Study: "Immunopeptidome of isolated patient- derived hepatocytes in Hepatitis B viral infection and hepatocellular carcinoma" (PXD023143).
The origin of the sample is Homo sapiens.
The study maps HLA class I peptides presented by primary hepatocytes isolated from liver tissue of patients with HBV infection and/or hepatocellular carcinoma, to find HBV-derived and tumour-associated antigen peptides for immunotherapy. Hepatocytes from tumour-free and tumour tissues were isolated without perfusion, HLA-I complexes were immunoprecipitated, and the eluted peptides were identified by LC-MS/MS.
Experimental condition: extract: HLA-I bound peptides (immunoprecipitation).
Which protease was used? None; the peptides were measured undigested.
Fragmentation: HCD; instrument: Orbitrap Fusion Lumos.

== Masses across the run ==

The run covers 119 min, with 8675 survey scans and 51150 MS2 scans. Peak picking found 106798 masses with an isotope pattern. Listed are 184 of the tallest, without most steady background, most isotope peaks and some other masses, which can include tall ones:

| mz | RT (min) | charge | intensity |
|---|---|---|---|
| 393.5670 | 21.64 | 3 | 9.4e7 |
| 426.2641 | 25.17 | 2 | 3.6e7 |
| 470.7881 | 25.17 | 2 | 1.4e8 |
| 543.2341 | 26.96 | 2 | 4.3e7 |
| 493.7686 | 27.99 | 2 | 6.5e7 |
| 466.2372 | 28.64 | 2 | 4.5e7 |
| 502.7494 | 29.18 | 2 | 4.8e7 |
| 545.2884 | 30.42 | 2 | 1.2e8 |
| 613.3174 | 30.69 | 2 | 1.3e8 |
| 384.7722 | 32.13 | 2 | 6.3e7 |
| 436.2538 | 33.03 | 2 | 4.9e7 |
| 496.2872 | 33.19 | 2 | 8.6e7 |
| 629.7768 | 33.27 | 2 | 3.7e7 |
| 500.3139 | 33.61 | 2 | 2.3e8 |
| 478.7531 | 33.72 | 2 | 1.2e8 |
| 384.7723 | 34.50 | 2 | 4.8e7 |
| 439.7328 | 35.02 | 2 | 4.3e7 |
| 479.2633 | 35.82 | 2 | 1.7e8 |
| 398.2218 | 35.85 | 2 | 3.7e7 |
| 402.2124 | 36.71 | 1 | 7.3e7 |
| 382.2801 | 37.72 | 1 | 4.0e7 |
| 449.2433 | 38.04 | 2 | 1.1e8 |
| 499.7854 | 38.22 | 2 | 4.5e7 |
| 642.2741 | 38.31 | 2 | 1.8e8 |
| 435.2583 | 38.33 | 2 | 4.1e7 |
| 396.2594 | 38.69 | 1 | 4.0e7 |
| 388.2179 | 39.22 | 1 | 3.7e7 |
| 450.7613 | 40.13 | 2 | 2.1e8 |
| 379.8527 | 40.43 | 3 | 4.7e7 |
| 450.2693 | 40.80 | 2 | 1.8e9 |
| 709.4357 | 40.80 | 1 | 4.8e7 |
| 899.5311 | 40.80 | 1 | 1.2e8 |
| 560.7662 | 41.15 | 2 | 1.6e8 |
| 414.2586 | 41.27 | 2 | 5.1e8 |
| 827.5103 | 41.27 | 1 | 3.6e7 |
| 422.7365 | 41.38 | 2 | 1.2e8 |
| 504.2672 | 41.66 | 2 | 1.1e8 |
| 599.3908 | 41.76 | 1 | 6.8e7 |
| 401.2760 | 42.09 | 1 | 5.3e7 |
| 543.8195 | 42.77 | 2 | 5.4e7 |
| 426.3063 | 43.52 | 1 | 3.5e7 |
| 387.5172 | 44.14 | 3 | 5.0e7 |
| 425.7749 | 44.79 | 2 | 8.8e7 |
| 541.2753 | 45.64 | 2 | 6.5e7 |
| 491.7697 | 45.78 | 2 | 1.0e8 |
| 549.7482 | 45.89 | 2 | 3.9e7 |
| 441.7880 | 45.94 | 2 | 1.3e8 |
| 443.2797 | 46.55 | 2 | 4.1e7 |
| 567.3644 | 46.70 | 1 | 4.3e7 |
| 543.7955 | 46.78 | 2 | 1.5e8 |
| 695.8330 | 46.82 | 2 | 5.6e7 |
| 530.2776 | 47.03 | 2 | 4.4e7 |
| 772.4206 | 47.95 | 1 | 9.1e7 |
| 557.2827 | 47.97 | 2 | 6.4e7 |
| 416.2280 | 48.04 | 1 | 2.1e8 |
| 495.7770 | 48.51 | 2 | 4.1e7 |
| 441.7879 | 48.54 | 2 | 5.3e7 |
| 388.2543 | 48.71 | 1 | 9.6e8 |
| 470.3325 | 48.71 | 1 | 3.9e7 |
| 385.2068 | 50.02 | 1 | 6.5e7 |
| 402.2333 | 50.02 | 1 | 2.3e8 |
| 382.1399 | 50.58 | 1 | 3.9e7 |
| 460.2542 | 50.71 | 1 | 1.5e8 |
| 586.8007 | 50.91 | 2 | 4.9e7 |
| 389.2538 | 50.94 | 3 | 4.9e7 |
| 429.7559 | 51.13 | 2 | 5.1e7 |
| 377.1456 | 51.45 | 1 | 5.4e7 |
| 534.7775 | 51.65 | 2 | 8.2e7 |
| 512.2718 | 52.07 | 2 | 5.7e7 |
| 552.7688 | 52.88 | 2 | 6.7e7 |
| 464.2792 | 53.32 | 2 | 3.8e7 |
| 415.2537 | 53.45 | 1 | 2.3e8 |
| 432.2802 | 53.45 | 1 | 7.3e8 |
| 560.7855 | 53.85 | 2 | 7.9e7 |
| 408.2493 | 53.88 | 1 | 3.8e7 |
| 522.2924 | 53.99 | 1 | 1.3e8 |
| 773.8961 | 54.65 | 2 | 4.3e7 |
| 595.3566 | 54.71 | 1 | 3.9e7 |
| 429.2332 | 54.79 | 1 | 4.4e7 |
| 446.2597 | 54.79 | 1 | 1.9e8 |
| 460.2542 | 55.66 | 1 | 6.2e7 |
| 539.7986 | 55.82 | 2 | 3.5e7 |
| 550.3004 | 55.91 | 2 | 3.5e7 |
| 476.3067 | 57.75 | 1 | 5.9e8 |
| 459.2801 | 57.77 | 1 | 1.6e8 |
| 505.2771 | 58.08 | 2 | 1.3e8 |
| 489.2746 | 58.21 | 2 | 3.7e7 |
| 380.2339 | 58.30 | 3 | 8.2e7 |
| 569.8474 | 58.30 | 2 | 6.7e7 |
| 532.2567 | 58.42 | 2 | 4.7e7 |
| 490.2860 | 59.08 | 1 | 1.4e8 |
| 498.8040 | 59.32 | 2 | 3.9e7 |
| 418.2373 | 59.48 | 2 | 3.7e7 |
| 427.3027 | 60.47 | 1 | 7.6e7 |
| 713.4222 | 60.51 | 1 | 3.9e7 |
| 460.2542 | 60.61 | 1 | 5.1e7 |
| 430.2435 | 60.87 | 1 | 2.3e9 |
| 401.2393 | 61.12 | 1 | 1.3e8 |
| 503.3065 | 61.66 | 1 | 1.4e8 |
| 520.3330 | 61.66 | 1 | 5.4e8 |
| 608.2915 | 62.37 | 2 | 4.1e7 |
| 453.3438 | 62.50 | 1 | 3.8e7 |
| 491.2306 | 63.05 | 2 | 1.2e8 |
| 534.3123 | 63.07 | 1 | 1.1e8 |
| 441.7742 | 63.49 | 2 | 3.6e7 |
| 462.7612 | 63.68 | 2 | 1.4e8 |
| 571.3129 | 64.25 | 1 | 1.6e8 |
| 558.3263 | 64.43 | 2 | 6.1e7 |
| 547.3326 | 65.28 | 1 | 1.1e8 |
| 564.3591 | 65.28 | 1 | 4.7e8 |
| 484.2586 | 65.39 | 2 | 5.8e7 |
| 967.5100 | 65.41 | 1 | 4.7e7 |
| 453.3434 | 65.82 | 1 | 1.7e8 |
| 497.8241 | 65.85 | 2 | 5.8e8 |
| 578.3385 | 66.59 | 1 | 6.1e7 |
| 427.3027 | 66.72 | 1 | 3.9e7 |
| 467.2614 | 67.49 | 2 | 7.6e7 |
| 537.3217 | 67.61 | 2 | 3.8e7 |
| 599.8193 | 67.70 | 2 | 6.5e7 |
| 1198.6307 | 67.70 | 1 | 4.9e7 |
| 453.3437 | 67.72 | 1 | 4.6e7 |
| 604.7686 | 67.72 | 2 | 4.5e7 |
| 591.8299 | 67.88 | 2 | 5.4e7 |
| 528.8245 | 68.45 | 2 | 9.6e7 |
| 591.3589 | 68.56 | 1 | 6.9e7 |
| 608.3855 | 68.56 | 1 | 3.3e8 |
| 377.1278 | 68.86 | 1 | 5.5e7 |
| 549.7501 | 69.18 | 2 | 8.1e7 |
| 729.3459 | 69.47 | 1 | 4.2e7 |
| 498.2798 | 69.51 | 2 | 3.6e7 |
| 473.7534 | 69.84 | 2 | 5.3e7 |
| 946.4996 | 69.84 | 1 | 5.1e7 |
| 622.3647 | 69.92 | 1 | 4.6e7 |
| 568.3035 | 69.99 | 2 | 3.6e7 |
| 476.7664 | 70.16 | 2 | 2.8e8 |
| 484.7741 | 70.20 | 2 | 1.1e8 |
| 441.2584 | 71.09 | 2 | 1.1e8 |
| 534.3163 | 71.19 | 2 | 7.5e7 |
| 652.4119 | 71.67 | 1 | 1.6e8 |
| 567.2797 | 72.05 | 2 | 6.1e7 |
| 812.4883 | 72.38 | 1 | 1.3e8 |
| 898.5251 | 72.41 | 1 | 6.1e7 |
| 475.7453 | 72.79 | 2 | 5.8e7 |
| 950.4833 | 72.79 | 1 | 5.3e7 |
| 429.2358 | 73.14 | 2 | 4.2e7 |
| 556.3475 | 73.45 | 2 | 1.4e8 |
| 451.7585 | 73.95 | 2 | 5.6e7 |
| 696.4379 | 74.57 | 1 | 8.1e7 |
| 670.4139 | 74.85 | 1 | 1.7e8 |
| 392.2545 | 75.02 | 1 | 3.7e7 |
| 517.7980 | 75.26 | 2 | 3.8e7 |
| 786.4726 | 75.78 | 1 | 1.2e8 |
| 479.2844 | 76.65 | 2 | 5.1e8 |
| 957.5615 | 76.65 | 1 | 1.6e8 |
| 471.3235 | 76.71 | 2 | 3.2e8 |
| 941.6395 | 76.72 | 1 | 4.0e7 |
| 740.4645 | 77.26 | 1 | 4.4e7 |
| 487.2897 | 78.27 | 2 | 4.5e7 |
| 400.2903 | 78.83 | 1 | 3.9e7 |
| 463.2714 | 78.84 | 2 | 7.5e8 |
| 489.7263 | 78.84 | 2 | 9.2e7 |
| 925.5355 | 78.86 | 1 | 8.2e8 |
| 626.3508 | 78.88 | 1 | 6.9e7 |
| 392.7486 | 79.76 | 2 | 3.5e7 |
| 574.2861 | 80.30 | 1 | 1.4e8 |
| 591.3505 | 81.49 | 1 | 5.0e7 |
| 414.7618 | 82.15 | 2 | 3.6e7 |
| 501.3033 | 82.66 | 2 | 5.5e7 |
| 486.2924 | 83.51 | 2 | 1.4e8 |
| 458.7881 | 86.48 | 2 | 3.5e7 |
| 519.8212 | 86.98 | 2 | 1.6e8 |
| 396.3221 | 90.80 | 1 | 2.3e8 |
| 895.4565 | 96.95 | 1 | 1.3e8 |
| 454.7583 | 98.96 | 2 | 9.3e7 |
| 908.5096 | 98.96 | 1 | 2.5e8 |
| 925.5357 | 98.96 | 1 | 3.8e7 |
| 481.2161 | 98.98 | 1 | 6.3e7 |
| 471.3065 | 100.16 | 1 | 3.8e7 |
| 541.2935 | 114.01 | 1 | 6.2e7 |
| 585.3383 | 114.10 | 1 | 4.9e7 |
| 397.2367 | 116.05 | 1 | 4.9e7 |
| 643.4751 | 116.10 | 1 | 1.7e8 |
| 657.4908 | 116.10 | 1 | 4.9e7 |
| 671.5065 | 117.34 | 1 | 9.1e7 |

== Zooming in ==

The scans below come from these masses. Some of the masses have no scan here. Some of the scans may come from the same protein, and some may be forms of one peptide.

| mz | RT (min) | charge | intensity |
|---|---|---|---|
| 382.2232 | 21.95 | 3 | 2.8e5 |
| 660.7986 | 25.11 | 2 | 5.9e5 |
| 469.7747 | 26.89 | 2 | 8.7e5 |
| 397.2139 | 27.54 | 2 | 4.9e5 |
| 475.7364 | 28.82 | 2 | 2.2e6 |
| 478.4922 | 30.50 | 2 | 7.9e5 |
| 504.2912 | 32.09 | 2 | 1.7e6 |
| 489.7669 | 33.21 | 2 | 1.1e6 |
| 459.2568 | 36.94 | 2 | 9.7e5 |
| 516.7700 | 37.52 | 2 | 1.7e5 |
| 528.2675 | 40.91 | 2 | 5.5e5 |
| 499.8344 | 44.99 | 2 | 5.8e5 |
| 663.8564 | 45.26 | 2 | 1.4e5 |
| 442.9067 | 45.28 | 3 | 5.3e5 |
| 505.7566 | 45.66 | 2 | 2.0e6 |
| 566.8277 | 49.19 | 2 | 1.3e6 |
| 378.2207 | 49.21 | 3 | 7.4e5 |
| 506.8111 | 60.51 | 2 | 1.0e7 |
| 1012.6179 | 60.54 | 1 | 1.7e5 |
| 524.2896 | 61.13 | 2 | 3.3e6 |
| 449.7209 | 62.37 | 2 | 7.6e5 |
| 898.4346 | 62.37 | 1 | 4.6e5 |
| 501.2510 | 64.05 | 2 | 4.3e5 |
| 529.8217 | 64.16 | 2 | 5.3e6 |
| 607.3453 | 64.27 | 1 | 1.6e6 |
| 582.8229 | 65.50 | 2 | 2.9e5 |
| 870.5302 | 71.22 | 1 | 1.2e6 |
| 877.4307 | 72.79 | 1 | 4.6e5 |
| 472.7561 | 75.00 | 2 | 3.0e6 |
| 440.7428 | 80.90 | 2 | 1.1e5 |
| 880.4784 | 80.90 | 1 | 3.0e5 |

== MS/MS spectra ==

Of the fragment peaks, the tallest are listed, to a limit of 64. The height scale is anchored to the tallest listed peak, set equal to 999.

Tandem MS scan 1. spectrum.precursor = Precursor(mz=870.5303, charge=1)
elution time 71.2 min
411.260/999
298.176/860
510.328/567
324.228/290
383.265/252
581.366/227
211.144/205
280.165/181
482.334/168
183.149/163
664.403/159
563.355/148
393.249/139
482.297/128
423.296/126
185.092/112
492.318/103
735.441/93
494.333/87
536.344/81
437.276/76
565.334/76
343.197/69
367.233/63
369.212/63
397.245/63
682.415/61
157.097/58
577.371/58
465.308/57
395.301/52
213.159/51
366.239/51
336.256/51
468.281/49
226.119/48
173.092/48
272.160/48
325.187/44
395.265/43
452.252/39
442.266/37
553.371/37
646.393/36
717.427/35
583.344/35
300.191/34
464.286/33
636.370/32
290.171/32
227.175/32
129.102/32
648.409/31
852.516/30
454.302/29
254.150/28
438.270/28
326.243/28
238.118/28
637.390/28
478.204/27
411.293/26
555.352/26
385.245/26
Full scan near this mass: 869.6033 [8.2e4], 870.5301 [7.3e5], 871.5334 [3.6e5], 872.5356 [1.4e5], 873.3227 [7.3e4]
Proposed sequence: SPILVATAV [0.99]
Ion assignments:
b4: 411.260
b3: 298.176
b5: 510.328
int(PIL): 324.228
a4: 383.265
b6: 581.366
int(PI): 211.144
a5: 482.334
int(PI-CO): 183.149
b7-H2O: 664.403
b6-H2O: 563.355
b4-H2O: 393.249
int(PILV): 423.296
b2: 185.092
b5-H2O: 492.318
b8-H2O: 735.441
int(PILVA): 494.333
y4-H2O: 343.197
b7: 682.415
a2: 157.097
int(LV): 213.159
int(AT): 173.092
y3-H2O: 272.160
y5-H2O: 442.266
a6: 553.371
y3: 290.171
int(IL): 227.175
precursor-H2O: 852.516
int(ILV): 326.243
y6-H2O: 555.352
int(LVAT): 385.245

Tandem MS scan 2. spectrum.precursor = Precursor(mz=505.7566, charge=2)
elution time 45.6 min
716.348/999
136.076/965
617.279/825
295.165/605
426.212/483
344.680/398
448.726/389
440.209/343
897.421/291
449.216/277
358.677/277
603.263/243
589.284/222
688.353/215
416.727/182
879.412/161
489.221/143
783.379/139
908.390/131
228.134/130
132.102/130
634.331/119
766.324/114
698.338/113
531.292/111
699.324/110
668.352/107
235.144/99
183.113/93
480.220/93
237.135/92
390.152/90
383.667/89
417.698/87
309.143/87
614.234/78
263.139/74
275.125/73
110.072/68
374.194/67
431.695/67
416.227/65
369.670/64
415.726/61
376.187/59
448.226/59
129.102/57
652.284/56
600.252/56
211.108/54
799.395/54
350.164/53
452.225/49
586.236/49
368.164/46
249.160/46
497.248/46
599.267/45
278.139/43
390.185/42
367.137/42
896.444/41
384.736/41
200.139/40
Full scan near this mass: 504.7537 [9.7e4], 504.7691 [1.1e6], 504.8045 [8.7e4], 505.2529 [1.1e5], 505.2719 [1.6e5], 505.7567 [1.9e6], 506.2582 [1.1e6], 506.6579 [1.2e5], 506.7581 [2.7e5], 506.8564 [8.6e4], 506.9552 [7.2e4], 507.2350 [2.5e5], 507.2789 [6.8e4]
Proposed sequence: LNDHHVYL [0.99]
Ion assignments:
b6: 716.348
Imm-Y: 136.076
b5: 617.279
y2: 295.165
b7(2+): 440.209
y7: 897.421
y7(2+): 449.216
b6(2+): 358.677
a5: 589.284
a6: 688.353
b7: 879.412
int(DHHV): 489.221
y6: 783.379
b2: 228.134
y1: 132.102
b6-H2O: 698.338
y4: 531.292
b6-NH3: 699.324
y5: 668.352
int(VY-CO): 235.144
b4: 480.220
int(HV): 237.135
int(DHH): 390.152
b5(2+): 309.143
int(VY): 263.139
int(HH): 275.125
Imm-H: 110.072
int(HHV): 374.194
b7-NH3(2+): 431.695
b5-NH3: 600.252
b2-NH3: 211.108
b6-NH3(2+): 350.164
a4: 452.225
precursor-NH3(2+): 497.248
b5-H2O: 599.267
int(NDH): 367.137
a2: 200.139

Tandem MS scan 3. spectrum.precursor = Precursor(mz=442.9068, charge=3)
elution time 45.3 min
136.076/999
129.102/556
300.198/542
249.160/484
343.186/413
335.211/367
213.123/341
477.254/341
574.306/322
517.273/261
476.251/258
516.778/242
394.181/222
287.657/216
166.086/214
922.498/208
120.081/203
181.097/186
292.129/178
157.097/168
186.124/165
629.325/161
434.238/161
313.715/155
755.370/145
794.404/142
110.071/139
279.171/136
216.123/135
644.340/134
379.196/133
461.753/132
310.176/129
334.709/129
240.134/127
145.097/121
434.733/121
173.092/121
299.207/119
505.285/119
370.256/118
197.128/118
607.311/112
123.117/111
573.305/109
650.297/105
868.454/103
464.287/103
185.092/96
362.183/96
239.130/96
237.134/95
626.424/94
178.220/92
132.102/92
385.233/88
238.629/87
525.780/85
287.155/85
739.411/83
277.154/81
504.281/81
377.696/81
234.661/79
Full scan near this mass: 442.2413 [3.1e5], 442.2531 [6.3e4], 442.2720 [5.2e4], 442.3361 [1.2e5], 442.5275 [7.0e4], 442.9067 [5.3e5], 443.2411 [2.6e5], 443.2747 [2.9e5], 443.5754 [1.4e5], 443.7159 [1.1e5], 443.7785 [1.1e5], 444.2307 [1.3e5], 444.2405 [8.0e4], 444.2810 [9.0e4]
Proposed sequence: LYQKDSQGKLF [0.99]
Ion assignments:
Imm-Y: 136.076
a2: 249.160
y9-NH3(2+): 517.273
y9-H2O(2+): 516.778
y1: 166.086
y8: 922.498
Imm-F: 120.081
y7: 794.404
y2: 279.171
y8(2+): 461.753
int(GKL): 299.207
y10(2+): 607.311
y4: 464.287
y9(2+): 525.780
b2: 277.154

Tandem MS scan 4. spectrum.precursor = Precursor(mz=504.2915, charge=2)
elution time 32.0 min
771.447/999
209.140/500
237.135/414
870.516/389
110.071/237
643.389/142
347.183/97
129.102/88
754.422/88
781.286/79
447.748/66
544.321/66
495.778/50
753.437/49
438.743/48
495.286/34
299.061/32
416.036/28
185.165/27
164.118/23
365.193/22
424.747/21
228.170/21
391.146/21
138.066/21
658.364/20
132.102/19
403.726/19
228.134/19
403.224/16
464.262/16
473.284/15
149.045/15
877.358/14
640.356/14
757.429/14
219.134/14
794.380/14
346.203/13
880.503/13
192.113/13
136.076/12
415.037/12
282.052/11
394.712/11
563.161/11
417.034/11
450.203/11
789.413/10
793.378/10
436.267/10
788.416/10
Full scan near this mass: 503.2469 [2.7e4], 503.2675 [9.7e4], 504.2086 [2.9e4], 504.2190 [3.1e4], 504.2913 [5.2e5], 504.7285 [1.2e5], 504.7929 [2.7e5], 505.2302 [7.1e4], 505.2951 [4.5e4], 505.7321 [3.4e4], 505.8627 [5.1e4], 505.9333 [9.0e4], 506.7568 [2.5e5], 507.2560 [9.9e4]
Proposed sequence: HVQVARNAL [0.99]
Ion assignments:
y7: 771.447
a2: 209.140
b2: 237.135
y8: 870.516
Imm-H: 110.071
y6: 643.389
b3-H2O: 347.183
y7-NH3: 754.422
y5: 544.321
precursor-NH3(2+): 495.778
b8(2+): 438.743
precursor-H2O(2+): 495.286
b3: 365.193
y1: 132.102
int(VQ): 228.134
b7(2+): 403.224
b4: 464.262
y4: 473.284
b6(2+): 346.203
b7-NH3(2+): 394.712
a4: 436.267
b7-NH3: 788.416

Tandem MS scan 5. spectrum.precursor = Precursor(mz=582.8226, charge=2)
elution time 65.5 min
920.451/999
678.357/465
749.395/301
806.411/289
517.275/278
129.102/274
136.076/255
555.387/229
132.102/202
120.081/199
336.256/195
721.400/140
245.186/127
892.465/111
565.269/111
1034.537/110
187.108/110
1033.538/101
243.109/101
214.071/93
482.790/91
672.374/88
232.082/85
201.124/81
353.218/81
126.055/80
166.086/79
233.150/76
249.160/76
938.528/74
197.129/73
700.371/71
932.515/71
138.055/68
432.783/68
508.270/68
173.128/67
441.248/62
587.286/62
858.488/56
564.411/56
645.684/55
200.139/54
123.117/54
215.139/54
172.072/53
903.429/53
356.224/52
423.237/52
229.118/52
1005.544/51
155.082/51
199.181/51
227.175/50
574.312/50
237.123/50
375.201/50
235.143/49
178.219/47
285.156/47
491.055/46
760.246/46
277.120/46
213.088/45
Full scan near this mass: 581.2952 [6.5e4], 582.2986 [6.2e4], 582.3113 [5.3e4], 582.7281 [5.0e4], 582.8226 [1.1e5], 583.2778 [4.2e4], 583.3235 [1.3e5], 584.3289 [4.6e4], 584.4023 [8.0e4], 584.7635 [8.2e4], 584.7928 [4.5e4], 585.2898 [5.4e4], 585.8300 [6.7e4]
Proposed sequence: RYSTGLAGNLL [0.95]
Ion assignments:
b9: 920.451
b6: 678.357
b7: 749.395
b8: 806.411
b10(2+): 517.275
Imm-Y: 136.076
y1: 132.102
a7: 721.400
y2: 245.186
a9: 892.465
b5: 565.269
b10+i: 1034.537
b10: 1033.538
int(AGN): 243.109
b10-H2O(2+): 508.270
int(GN): 172.072
b9-NH3: 903.429
a10: 1005.544
y2-H2O: 227.175
precursor-NH3(2+): 574.312
b7(2+): 375.201
int(GNL): 285.156

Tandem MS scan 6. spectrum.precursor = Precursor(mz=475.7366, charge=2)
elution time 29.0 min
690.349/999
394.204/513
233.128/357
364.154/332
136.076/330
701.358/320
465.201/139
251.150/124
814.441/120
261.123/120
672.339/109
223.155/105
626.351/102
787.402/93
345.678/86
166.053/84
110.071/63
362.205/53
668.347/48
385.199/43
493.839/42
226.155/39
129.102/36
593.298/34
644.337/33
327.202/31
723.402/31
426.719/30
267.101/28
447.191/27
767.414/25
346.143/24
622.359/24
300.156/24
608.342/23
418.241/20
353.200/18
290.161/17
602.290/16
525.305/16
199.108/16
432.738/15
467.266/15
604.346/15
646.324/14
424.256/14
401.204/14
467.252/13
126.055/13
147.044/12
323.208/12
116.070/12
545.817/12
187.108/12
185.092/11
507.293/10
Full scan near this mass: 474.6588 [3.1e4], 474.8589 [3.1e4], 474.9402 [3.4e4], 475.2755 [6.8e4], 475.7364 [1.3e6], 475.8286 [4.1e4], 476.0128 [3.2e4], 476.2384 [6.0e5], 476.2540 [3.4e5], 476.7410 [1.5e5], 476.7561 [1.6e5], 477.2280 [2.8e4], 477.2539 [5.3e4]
Proposed sequence: YPPKTPTM[Oxidation] [0.99]
Ion assignments:
y6: 690.349
y7(2+): 394.204
a2: 233.128
y3: 364.154
Imm-Y: 136.076
y4: 465.201
b2: 261.123
y6-H2O: 672.339
y6-CH4SO: 626.351
y7: 787.402
y6(2+): 345.678
y1: 166.053
y7-CH4SO(2+): 362.205
y7-H2O(2+): 385.199
int(PK): 226.155
y5: 593.298
int(PKT): 327.202
y7-CH4SO: 723.402
y2: 267.101
y4-H2O: 447.191
b7-H2O: 767.414
y3-H2O: 346.143
int(PPKTPT): 622.359
y3-CH4SO: 300.156
int(PKTPT): 525.305
int(TP): 199.108
int(PPKT): 424.256
y4-CH4SO: 401.204
int(PPK): 323.208
Apparently also in the isolation window: HLGPEGRSV/2 at m/z 476.25, with b2 251.150, y4 418.241, y6 644.337, y7 701.358, y8 814.441

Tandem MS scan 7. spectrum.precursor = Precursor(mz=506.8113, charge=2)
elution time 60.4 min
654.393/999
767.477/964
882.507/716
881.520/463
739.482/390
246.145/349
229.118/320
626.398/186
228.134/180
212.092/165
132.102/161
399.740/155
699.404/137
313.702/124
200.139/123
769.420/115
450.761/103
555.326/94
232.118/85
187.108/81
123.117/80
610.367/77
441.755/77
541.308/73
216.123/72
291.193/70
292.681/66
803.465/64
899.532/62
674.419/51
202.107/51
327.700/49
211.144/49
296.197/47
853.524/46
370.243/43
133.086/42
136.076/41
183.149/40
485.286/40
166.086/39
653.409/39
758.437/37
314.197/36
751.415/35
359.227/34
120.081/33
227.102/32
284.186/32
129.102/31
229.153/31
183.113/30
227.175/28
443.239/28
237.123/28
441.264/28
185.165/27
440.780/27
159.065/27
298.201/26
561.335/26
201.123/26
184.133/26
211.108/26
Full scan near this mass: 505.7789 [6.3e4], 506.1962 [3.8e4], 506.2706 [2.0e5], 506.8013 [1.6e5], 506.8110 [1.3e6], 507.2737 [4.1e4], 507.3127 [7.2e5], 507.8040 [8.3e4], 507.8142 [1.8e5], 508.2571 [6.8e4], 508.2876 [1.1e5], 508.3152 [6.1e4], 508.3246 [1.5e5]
Proposed sequence: LPRSTVINI [0.99]
Ion assignments:
b6: 654.393
b7: 767.477
y8-NH3: 882.507
b8: 881.520
a7: 739.482
y2: 246.145
y2-NH3: 229.118
a6: 626.398
y2-H2O: 228.134
y1: 132.102
b5: 555.326
y8-NH3(2+): 441.755
int(PRSTV): 541.308
y8: 899.532
b6(2+): 327.700
b2: 211.144
a8: 853.524
a2: 183.149
y3: 359.227
int(TV-H2O): 183.113
b8(2+): 441.264
int(TV): 201.123

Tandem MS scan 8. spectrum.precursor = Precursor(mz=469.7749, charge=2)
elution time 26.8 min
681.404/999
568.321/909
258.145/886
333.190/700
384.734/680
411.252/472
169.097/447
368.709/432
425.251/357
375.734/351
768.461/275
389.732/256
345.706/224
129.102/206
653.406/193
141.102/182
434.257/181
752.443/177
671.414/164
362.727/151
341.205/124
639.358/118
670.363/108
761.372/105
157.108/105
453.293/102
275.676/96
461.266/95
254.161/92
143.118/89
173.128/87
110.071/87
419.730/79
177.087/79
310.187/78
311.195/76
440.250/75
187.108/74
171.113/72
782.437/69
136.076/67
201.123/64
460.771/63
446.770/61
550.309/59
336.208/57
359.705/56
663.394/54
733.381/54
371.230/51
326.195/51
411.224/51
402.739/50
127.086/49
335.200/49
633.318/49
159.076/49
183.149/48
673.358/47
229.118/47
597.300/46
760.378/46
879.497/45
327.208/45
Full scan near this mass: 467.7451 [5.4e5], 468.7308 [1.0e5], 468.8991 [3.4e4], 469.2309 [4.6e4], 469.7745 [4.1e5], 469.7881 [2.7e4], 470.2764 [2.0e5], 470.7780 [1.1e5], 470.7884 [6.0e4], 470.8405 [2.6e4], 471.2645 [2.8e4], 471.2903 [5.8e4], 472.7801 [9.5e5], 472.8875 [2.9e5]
Proposed sequence: RPAKDLPAA [0.99]
Ion assignments:
b6: 681.404
b5: 568.321
y3: 258.145
b8(2+): 425.251
b7(2+): 389.732
a6: 653.406
b6(2+): 341.205
b4: 453.293
precursor-NH3(2+): 461.266
b2: 254.161
y8: 782.437
precursor-H2O(2+): 460.771
b5-H2O: 550.309
b6-H2O: 663.394
y4: 371.230

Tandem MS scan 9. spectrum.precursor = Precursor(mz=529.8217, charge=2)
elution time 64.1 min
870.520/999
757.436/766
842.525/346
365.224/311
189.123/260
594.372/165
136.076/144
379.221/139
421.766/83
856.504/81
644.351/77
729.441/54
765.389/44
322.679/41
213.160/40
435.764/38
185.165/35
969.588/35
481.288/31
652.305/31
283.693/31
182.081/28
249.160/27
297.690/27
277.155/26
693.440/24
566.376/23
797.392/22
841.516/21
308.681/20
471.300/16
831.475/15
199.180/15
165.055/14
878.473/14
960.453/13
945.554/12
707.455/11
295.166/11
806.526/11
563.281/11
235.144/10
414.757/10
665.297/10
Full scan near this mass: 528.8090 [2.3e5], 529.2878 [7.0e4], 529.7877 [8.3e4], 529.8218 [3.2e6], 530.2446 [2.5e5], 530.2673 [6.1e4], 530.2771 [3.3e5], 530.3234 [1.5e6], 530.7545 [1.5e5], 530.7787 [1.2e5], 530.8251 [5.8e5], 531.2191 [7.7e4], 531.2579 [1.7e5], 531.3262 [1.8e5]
Proposed sequence: LPRNIYIVA [0.99]
Ion assignments:
b7: 870.520
b6: 757.436
a7: 842.525
y2: 189.123
b5: 594.372
Imm-Y: 136.076
b6(2+): 379.221
int(PRNIY): 644.351
a6: 729.441
int(IV): 213.160
b7(2+): 435.764
int(IV-CO): 185.165
b8: 969.588
b4: 481.288
int(IY-CO): 249.160
b5(2+): 297.690
int(IY): 277.155
a5: 566.376
y7-NH3: 831.475
y8: 945.554

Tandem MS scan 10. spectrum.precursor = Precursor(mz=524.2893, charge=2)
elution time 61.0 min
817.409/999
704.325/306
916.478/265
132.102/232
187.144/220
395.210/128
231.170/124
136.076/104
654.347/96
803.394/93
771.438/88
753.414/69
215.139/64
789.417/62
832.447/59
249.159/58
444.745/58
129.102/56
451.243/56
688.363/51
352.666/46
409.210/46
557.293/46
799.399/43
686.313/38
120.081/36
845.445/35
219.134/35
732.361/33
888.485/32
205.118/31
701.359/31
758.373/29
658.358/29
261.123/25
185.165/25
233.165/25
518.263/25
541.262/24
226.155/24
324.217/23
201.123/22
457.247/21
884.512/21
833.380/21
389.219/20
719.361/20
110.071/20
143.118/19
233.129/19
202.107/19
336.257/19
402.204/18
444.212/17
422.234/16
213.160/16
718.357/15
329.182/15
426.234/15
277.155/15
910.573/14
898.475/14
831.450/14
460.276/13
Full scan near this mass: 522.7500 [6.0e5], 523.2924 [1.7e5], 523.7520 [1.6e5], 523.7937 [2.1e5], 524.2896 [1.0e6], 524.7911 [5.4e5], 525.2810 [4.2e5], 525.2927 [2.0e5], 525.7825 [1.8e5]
Proposed sequence: YPKEADIVI [0.99]
Ion assignments:
b7: 817.409
b6: 704.325
b8: 916.478
y1: 132.102
y2: 231.170
Imm-Y: 136.076
int(PKEADI): 654.347
a7: 789.417
b6(2+): 352.666
b7(2+): 409.210
b7-H2O: 799.399
b6-H2O: 686.313
a8: 888.485
b2: 261.123
b4: 518.263
int(PKEAD): 541.262
int(PK): 226.155
y8: 884.512
b3: 389.219
a2: 233.129
int(KEAD): 444.212
y2-H2O: 213.160
int(KEA): 329.182
int(PKEA): 426.234
b8-H2O: 898.475

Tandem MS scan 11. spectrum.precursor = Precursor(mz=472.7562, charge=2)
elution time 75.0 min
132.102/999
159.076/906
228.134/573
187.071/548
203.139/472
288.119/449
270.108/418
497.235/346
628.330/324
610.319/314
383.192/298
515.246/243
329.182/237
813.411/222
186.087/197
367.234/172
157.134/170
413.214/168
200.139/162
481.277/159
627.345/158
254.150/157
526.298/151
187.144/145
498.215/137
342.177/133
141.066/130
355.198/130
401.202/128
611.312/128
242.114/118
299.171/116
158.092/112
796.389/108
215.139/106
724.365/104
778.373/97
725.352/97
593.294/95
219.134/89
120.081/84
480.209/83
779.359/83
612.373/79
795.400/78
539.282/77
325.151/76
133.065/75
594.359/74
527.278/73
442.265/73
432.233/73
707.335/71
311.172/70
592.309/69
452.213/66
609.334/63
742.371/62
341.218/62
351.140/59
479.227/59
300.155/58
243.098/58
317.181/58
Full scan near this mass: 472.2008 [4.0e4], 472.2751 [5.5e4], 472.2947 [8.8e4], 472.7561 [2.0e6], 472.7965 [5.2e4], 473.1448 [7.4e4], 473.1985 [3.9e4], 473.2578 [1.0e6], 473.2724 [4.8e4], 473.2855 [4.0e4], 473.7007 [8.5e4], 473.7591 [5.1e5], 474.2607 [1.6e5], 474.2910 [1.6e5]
Proposed sequence: DATLNLNAI [0.70] / EASINLNAI [0.30]
Ion assignments under the best match:
y1: 132.102
a2: 159.076
int(LN): 228.134
b2: 187.071
y2: 203.139
b3: 288.119
b3-H2O: 270.108
b5-H2O: 497.235
b6: 628.330
b6-H2O: 610.319
b4-H2O: 383.192
b5: 515.246
int(TLN): 329.182
b8: 813.411
int(NA): 186.087
int(NLNA): 413.214
int(LN-CO): 200.139
int(TL-CO): 187.144
b5-NH3: 498.215
int(NLN): 342.177
b4: 401.202
y3-H2O: 299.171
int(NA-CO): 158.092
b8-NH3: 796.389
int(TL): 215.139
b7-H2O: 724.365
b7-NH3: 725.352
b8-H2O: 795.400
y5-NH3: 527.278
int(TLNL): 442.265
int(TLN-H2O): 311.172
b7: 742.371
int(LNL): 341.218
y3-NH3: 300.155
y3: 317.181

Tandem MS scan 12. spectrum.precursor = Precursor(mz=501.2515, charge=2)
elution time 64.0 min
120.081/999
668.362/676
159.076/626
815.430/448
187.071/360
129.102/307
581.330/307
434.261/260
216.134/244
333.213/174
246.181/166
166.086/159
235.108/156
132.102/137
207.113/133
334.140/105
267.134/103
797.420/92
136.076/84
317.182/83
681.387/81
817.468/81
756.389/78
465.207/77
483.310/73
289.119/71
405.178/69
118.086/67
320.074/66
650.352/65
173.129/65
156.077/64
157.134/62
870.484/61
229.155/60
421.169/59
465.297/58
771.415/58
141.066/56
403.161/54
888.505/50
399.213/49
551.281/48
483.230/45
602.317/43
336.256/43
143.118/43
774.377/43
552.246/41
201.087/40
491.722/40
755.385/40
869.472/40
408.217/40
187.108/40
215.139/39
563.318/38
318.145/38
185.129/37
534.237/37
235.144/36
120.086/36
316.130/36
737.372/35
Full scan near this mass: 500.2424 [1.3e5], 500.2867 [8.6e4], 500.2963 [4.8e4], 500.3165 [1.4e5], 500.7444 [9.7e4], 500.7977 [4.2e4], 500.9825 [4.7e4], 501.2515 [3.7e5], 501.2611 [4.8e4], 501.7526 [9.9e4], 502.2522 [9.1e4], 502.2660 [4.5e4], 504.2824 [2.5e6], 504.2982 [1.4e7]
Proposed sequence: DAFSFTSKV [0.99]
Ion assignments:
Imm-F: 120.081
y6: 668.362
a2: 159.076
y7: 815.430
b2: 187.071
y5: 581.330
y4: 434.261
int(SK): 216.134
y3: 333.213
y2: 246.181
int(FS): 235.108
int(FS-CO): 207.113
b3: 334.140
y7-H2O: 797.420
int(TSK): 317.182
y1: 118.086
y6-H2O: 650.352
y2-NH3: 229.155
b4: 421.169
b4-H2O: 403.161
y7-H2O(2+): 399.213
y7(2+): 408.217
y5-H2O: 563.318
b3-H2O: 316.130

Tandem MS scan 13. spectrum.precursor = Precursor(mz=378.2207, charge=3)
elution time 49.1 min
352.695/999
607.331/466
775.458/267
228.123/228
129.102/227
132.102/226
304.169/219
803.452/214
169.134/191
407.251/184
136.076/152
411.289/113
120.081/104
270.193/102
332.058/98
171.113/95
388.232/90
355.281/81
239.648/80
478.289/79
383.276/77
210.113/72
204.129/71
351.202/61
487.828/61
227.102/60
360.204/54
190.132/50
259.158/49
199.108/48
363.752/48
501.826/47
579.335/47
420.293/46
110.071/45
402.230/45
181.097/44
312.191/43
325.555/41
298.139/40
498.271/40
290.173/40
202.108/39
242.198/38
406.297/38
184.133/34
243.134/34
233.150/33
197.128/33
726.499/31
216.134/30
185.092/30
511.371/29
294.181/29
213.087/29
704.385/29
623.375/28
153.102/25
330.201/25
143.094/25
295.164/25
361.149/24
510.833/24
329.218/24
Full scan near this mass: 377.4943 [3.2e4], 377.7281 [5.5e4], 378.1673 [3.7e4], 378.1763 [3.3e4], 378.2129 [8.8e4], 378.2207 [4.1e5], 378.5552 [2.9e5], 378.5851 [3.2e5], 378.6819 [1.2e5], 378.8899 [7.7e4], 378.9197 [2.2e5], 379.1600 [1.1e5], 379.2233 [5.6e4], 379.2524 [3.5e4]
Proposed sequence: RLHAEPVPTL [0.99]
Ion assignments:
b6(2+): 352.695
b5: 607.331
a7: 775.458
y1: 132.102
b5(2+): 304.169
b7: 803.452
int(PV-CO): 169.134
b3: 407.251
b2: 270.193
int(PT-CO): 171.113
b4(2+): 239.648
b4: 478.289
b3(2+): 204.129
int(EP): 227.102
int(PT): 199.108
a5: 579.335
Imm-H: 110.071
b7(2+): 402.230
int(PT-H2O): 181.097
y3-H2O: 312.191
int(AEP): 298.139
a2: 242.198
y2: 233.150
int(PV): 197.128
int(PVP): 294.181
b6: 704.385
y3: 330.201
b5-H2O(2+): 295.164
Apparently also in the isolation window: RLLKSKLYL/3 at m/z 378.58, with b3 383.276, b4 511.371, y5 623.375, b6 726.499

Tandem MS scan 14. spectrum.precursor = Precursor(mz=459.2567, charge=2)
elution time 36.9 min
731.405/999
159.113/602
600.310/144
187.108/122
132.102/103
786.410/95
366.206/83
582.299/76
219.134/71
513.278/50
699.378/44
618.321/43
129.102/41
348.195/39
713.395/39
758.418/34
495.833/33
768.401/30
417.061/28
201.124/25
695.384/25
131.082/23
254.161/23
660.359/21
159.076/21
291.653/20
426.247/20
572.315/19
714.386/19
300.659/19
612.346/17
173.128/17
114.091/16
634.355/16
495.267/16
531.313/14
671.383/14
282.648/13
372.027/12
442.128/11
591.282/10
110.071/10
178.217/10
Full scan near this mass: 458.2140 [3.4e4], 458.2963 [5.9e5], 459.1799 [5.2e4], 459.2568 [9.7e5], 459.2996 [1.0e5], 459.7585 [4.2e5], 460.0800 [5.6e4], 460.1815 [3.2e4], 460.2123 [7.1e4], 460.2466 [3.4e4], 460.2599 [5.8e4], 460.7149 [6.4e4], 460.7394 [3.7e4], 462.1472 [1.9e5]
Proposed sequence: SVPRATSSL [0.99]
Ion assignments:
y7: 731.405
a2: 159.113
int(PRATSS): 600.310
b2: 187.108
y1: 132.102
b8: 786.410
y7(2+): 366.206
y2: 219.134
int(PRATS): 513.278
b7: 699.378
y7-H2O: 713.395
a8: 758.418
b8-H2O: 768.401
y2-H2O: 201.124
int(PR): 254.161
int(PRAT): 426.247
b6: 612.346
y1-H2O: 114.091
y6: 634.355
a7: 671.383

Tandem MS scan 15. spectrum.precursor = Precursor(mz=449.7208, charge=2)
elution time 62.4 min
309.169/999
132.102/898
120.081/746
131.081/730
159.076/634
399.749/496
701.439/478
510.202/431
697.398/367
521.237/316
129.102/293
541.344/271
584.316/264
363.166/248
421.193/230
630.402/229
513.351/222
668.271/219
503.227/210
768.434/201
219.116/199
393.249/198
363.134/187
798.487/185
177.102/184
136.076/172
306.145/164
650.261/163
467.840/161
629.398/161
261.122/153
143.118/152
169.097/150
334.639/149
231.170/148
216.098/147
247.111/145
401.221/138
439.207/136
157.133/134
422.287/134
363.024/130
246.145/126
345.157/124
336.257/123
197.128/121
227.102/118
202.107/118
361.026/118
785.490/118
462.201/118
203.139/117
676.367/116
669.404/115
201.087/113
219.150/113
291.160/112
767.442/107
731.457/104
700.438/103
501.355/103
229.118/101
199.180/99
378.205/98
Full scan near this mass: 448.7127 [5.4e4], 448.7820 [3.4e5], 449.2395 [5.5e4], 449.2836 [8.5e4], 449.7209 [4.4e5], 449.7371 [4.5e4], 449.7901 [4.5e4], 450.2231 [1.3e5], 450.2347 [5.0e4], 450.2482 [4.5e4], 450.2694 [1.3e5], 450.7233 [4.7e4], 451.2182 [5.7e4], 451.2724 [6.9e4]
Proposed sequence: SAFSQM[Oxidation]VI [0.99]
Ion assignments:
y1: 132.102
Imm-F: 120.081
a2: 131.081
b2: 159.076
int(FSQM[Oxidation]): 510.202
b5: 521.237
int(FSQ): 363.166
b6: 668.271
b5-H2O: 503.227
int(SQM[Oxidation]): 363.134
b3: 306.145
b6-H2O: 650.261
y2: 231.170
int(FSQ-H2O): 345.157
int(SQM[Oxidation]V): 462.201
y6-CH4SO: 676.367
y3: 378.205

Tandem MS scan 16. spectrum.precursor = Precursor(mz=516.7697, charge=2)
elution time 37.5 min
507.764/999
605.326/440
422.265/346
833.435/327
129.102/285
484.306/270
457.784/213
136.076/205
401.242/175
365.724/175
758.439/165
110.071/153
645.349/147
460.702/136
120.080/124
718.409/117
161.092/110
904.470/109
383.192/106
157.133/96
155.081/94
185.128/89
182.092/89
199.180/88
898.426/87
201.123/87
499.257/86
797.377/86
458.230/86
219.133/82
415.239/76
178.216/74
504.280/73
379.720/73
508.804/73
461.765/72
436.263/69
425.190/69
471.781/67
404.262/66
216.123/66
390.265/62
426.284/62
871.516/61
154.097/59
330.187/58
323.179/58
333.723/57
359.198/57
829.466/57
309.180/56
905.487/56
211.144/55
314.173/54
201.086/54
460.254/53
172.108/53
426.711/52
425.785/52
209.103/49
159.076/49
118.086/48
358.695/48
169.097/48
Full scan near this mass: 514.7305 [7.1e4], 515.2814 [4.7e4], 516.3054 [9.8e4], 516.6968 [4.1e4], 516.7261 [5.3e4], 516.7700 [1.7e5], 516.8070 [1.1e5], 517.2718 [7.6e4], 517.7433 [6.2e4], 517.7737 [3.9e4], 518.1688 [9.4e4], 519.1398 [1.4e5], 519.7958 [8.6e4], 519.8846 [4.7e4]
Proposed sequence: QADITRETV [0.99]
Ion assignments:
precursor-H2O(2+): 507.764
y5: 605.326
y7: 833.435
y6: 718.409
y8: 904.470
b2-H2O: 182.092
b8-NH3: 898.426
y2-H2O: 201.123
b7-NH3: 797.377
b8(2+): 458.230
y2: 219.133
y4: 504.280
a2: 172.108
y1: 118.086

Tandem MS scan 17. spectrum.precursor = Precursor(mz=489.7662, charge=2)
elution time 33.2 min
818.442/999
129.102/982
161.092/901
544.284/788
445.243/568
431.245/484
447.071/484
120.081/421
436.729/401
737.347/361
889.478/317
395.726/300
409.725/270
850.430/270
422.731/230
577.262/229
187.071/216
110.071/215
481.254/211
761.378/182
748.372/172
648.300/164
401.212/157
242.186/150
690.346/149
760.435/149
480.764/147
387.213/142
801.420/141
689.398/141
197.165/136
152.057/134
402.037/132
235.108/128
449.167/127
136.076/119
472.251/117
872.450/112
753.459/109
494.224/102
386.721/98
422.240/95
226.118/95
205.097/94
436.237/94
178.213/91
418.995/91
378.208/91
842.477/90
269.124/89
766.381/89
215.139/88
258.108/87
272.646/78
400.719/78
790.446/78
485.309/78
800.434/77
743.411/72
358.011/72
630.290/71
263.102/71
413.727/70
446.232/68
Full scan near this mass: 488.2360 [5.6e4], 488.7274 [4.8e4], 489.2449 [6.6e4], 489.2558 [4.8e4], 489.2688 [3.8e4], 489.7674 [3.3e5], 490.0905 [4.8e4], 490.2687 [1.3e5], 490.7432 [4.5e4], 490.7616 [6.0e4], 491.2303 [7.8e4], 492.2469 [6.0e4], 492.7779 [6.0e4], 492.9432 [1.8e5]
Proposed sequence: KIKDFGEAA [0.99]
Ion assignments:
b7: 818.442
y2: 161.092
b8(2+): 445.243
Imm-F: 120.081
b8-NH3(2+): 436.729
y7: 737.347
b8: 889.478
b7(2+): 409.725
y8: 850.430
int(GE): 187.071
precursor-NH3(2+): 481.254
b7-NH3(2+): 401.212
b2: 242.186
precursor-H2O(2+): 480.764
b7-NH3: 801.420
b6: 689.398
int(DF-CO): 235.108
int(DFGE): 449.167
b8-NH3: 872.450
y5: 494.224
int(FG): 205.097
b8-H2O(2+): 436.237
int(GEA): 258.108
b7-H2O(2+): 400.719
a7: 790.446
b4: 485.309
b7-H2O: 800.434
int(DF): 263.102

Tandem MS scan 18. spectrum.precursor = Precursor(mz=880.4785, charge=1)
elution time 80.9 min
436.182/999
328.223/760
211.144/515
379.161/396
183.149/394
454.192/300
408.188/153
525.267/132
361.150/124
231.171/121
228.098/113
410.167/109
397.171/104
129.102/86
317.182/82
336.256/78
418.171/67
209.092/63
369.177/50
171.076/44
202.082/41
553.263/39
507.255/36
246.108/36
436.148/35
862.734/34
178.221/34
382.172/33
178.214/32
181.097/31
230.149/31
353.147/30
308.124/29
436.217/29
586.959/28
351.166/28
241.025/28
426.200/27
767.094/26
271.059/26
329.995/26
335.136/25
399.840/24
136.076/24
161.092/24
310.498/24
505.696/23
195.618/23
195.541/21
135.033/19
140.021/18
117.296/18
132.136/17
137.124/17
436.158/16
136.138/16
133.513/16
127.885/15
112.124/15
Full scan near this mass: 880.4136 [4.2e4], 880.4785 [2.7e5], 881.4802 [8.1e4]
Proposed sequence: [Gln->pyro-Glu]-QPSTGVPLV [0.90]
Ion assignments:
b5-H2O: 436.182
y3: 328.223
int(PL): 211.144
b4-H2O: 379.161
int(PL-CO): 183.149
b5: 454.192
a6: 525.267
y2: 231.171
int(STG-H2O): 228.098
b4: 397.171
b2: 209.092
a4: 369.177
b6: 553.263
int(STG): 246.108
a2: 181.097
a5: 426.200

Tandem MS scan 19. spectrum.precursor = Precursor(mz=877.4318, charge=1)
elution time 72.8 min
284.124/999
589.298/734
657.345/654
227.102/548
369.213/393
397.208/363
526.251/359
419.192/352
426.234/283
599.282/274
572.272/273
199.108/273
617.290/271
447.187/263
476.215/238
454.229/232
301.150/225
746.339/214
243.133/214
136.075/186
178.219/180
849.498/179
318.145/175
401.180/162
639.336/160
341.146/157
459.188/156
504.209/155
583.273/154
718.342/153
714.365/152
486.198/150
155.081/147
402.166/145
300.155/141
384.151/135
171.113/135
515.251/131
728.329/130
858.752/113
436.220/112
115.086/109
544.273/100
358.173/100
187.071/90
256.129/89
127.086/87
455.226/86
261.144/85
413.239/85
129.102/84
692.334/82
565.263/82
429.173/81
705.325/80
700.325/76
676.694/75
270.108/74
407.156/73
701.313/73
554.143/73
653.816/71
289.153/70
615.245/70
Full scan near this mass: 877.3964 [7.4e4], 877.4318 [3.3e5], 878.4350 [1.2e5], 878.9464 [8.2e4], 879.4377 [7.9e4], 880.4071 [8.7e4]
Proposed sequence: YGPEGLEL [0.98]
Ion assignments:
int(GPE): 284.124
a6: 589.298
y6: 657.345
int(PEGL): 397.208
int(PEGLE): 526.251
a4: 419.192
b6-H2O: 599.282
b6: 617.290
b4: 447.187
a5: 476.215
b7: 746.339
y2-H2O: 243.133
Imm-Y: 136.075
b3: 318.145
y6-H2O: 639.336
int(GPEG): 341.146
b5: 504.209
a7: 718.342
y7: 714.365
b5-H2O: 486.198
int(EGL): 300.155
b7-H2O: 728.329
y2: 261.144
y4-H2O: 413.239
b4-H2O: 429.173

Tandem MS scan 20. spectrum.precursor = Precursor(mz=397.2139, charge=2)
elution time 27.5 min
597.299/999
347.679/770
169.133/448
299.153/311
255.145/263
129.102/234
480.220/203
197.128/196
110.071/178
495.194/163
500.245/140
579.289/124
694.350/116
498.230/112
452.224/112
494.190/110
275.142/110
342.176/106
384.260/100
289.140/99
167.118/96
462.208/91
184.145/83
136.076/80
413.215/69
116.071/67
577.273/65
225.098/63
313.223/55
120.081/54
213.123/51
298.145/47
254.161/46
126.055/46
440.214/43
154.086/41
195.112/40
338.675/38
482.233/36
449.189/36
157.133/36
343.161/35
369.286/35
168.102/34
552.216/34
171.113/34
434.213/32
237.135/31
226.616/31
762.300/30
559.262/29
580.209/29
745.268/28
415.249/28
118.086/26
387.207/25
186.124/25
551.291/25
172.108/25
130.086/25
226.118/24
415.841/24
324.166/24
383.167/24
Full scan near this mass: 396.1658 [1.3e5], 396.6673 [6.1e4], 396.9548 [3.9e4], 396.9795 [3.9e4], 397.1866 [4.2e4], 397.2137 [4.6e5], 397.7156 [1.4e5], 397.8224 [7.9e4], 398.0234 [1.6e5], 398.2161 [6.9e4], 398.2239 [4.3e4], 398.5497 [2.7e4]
Proposed sequence: VPPSASHV [0.99]
Ion assignments:
y6: 597.299
y7(2+): 347.679
a2: 169.133
y6(2+): 299.153
y2: 255.145
int(PSASH): 480.220
b2: 197.128
Imm-H: 110.071
y5: 500.245
y6-H2O: 579.289
y7: 694.350
y3: 342.176
int(PP-CO): 167.118
y4: 413.215
int(PPSASH): 577.273
int(SH): 225.098
int(PPSAS): 440.214
int(PP): 195.112
b7(2+): 338.675
y5-H2O: 482.233
int(PSAS): 343.161
y2-H2O: 237.135
y1: 118.086
y3-H2O: 324.166
int(SASH): 383.167

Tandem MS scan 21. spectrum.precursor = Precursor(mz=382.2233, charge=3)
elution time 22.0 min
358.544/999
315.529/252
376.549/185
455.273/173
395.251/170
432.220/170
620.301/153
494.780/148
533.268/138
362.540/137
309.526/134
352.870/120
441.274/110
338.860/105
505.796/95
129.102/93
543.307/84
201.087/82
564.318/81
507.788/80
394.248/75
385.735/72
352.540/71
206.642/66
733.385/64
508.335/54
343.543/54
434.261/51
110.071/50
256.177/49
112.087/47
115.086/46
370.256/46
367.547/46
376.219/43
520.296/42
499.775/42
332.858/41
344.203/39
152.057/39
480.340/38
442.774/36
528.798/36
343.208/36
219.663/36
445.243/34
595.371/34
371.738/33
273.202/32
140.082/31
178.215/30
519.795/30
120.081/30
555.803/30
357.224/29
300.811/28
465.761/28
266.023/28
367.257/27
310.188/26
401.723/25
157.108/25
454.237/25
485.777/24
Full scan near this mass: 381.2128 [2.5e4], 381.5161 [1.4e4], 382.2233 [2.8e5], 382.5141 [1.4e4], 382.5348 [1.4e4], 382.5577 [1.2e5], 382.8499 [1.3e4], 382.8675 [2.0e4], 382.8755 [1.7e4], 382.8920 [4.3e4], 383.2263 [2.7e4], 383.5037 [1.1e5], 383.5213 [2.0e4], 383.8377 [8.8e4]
Proposed sequence: RVRLSTGREA [0.99]
Ion assignments:
precursor-NH3(3+): 376.549
b8-NH3(2+): 455.273
b3-NH3: 395.251
y4: 432.220
y6: 620.301
y9(2+): 494.780
y5: 533.268
y2-H2O: 201.087
b7(2+): 385.735
b3(2+): 206.642
y7: 733.385
b4-NH3: 508.335
b2: 256.177
Imm-R-NH3: 112.087
precursor-H2O(3+): 376.219
y8(2+): 445.243
b5-NH3: 595.371
b9-NH3(2+): 519.795
b2-NH3(2+): 120.081
b6(2+): 357.224
y9-H2O(2+): 485.777

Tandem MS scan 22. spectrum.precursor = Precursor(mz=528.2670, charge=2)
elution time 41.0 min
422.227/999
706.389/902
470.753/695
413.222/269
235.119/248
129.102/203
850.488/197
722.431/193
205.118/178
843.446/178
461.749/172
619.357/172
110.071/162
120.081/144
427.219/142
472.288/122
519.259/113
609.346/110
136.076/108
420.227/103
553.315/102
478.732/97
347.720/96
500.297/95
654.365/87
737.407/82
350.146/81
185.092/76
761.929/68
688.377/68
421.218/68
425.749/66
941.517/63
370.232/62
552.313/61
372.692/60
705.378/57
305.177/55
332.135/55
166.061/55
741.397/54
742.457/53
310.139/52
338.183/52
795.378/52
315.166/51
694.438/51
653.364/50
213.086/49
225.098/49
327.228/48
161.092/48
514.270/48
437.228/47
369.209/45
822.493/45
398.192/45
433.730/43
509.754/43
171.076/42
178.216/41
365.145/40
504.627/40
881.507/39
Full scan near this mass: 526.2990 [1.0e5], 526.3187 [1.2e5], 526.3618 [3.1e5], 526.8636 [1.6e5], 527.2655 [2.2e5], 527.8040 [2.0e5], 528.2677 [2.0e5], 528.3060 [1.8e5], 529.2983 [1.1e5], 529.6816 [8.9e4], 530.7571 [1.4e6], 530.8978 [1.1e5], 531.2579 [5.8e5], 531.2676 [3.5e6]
Proposed sequence: DPHSFPRTV [0.99]
Ion assignments:
y7(2+): 422.227
y6: 706.389
y8(2+): 470.753
y7-H2O(2+): 413.222
int(PH): 235.119
y7: 843.446
y8-H2O(2+): 461.749
y5: 619.357
Imm-H: 110.071
Imm-F: 120.081
y4: 472.288
precursor-H2O(2+): 519.259
b3: 350.146
a2: 185.092
y6-H2O: 688.377
b3-H2O: 332.135
b2: 213.086
int(HS): 225.098

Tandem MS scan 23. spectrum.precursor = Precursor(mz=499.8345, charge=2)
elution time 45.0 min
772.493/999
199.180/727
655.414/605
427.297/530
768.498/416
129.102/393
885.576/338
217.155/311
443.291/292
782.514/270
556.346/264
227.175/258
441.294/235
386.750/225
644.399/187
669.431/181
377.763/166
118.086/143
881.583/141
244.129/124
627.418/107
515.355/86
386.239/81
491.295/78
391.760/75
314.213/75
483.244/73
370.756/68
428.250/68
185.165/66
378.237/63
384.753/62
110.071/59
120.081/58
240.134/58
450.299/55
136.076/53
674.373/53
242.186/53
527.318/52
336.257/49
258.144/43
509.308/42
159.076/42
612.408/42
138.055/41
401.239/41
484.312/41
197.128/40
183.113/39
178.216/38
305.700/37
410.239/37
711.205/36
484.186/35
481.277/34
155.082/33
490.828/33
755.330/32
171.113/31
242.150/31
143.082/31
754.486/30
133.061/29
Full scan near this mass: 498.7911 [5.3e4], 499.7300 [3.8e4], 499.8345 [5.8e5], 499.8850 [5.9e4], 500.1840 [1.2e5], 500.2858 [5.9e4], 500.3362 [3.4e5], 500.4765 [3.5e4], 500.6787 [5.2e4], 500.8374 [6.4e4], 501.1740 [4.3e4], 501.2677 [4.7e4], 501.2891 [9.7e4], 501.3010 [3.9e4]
Proposed sequence: ILKEKGIVV [0.99]
Ion assignments:
y7: 772.493
a2: 199.180
y8: 885.576
y2: 217.155
y8(2+): 443.291
b7: 782.514
b2: 227.175
b8(2+): 441.294
y7(2+): 386.750
y6: 644.399
b6: 669.431
y1: 118.086
b8: 881.583
y5: 515.355
int(KEK): 386.239
b7(2+): 391.760
int(EKGI): 428.250
y7-NH3(2+): 378.237
int(KE-H2O): 240.134
int(LK): 242.186
int(KE): 258.144
b5: 612.408
b4: 484.312
precursor-H2O(2+): 490.828
int(GI): 171.113
y7-H2O: 754.486

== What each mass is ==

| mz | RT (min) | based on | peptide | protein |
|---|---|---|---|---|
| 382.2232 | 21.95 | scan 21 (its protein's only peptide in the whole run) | RVRLSTGREA | MRPS12 (rests on one peptide) |
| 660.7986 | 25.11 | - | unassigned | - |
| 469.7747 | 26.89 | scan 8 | RPAKDLPAA | OPN3 |
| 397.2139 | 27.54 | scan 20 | VPPSASHV | CP |
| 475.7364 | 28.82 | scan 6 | YPPKTPTM[Oxidation] | SIGLEC1 |
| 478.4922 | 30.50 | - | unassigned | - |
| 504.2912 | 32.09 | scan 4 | HVQVARNAL | SIGLEC1 |
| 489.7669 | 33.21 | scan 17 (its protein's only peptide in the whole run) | KIKDFGEAA | PPP1R10 (rests on one peptide) |
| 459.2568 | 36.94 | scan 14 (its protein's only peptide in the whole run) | SVPRATSSL | KIF26A (rests on one peptide) |
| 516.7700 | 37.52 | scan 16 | QADITRETV | AVL9 |
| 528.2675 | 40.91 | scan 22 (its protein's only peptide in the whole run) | DPHSFPRTV | NSMCE4A (rests on one peptide) |
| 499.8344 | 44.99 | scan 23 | ILKEKGIVV | ALDOB |
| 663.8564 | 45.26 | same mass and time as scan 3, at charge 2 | LYQKDSQGKLF | ALDOB |
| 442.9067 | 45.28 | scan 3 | LYQKDSQGKLF | ALDOB |
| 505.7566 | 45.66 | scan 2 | LNDHHVYL | ALDOB |
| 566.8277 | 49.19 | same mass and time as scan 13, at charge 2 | RLHAEPVPTL | SIGLEC1 |
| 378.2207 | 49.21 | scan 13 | RLHAEPVPTL | SIGLEC1 |
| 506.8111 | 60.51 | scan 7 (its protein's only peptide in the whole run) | LPRSTVINI | IFITM1 (rests on one peptide) |
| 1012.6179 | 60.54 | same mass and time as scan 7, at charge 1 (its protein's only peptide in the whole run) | LPRSTVINI | IFITM1 (rests on one peptide) |
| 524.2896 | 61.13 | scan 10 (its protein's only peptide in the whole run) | YPKEADIVI | RPAP3 (rests on one peptide) |
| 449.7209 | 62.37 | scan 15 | SAFSQM[Oxidation]VI | IRF8 |
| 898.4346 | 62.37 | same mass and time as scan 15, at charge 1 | SAFSQM[Oxidation]VI | IRF8 |
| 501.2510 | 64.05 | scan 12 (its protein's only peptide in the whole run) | DAFSFTSKV | HDAC8 (rests on one peptide) |
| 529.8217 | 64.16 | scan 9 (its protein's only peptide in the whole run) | LPRNIYIVA | TSPAN14 (rests on one peptide) |
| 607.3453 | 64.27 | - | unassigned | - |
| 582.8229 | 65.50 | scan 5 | RYSTGLAGNLL | CHTF8 |
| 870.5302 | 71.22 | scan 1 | SPILVATAV | DDX3X (or a close relative) |
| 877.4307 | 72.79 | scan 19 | YGPEGLEL | IRF8 |
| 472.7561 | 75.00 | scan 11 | DATLNLNAI (uncertain) | ALDOB, if the peptide is right |
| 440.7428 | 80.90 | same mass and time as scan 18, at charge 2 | [Gln->pyro-Glu]-QPSTGVPLV | IRF8 |
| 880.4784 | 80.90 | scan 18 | [Gln->pyro-Glu]-QPSTGVPLV | IRF8 |

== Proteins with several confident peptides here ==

- Scans 2, 3 and 23: 3 peptides of Fructose-bisphosphate aldolase B (ALDOB, P05062). These scans cover residues 84-94, 97-105 and 217-224 of its 364 residues. Scan 11 may belong here too.
- Scans 4, 6 and 13: 3 peptides of Sialoadhesin (SIGLEC1, Q9BZZ2). These scans cover residues 1401-1409, 1487-1496 and 1531-1538 of its 1709 residues.
- Scans 15, 18 and 19: 3 peptides of Interferon regulatory factor 8 (IRF8, Q02556). These scans cover residues 181-189, 200-207 and 242-249 of its 426 residues.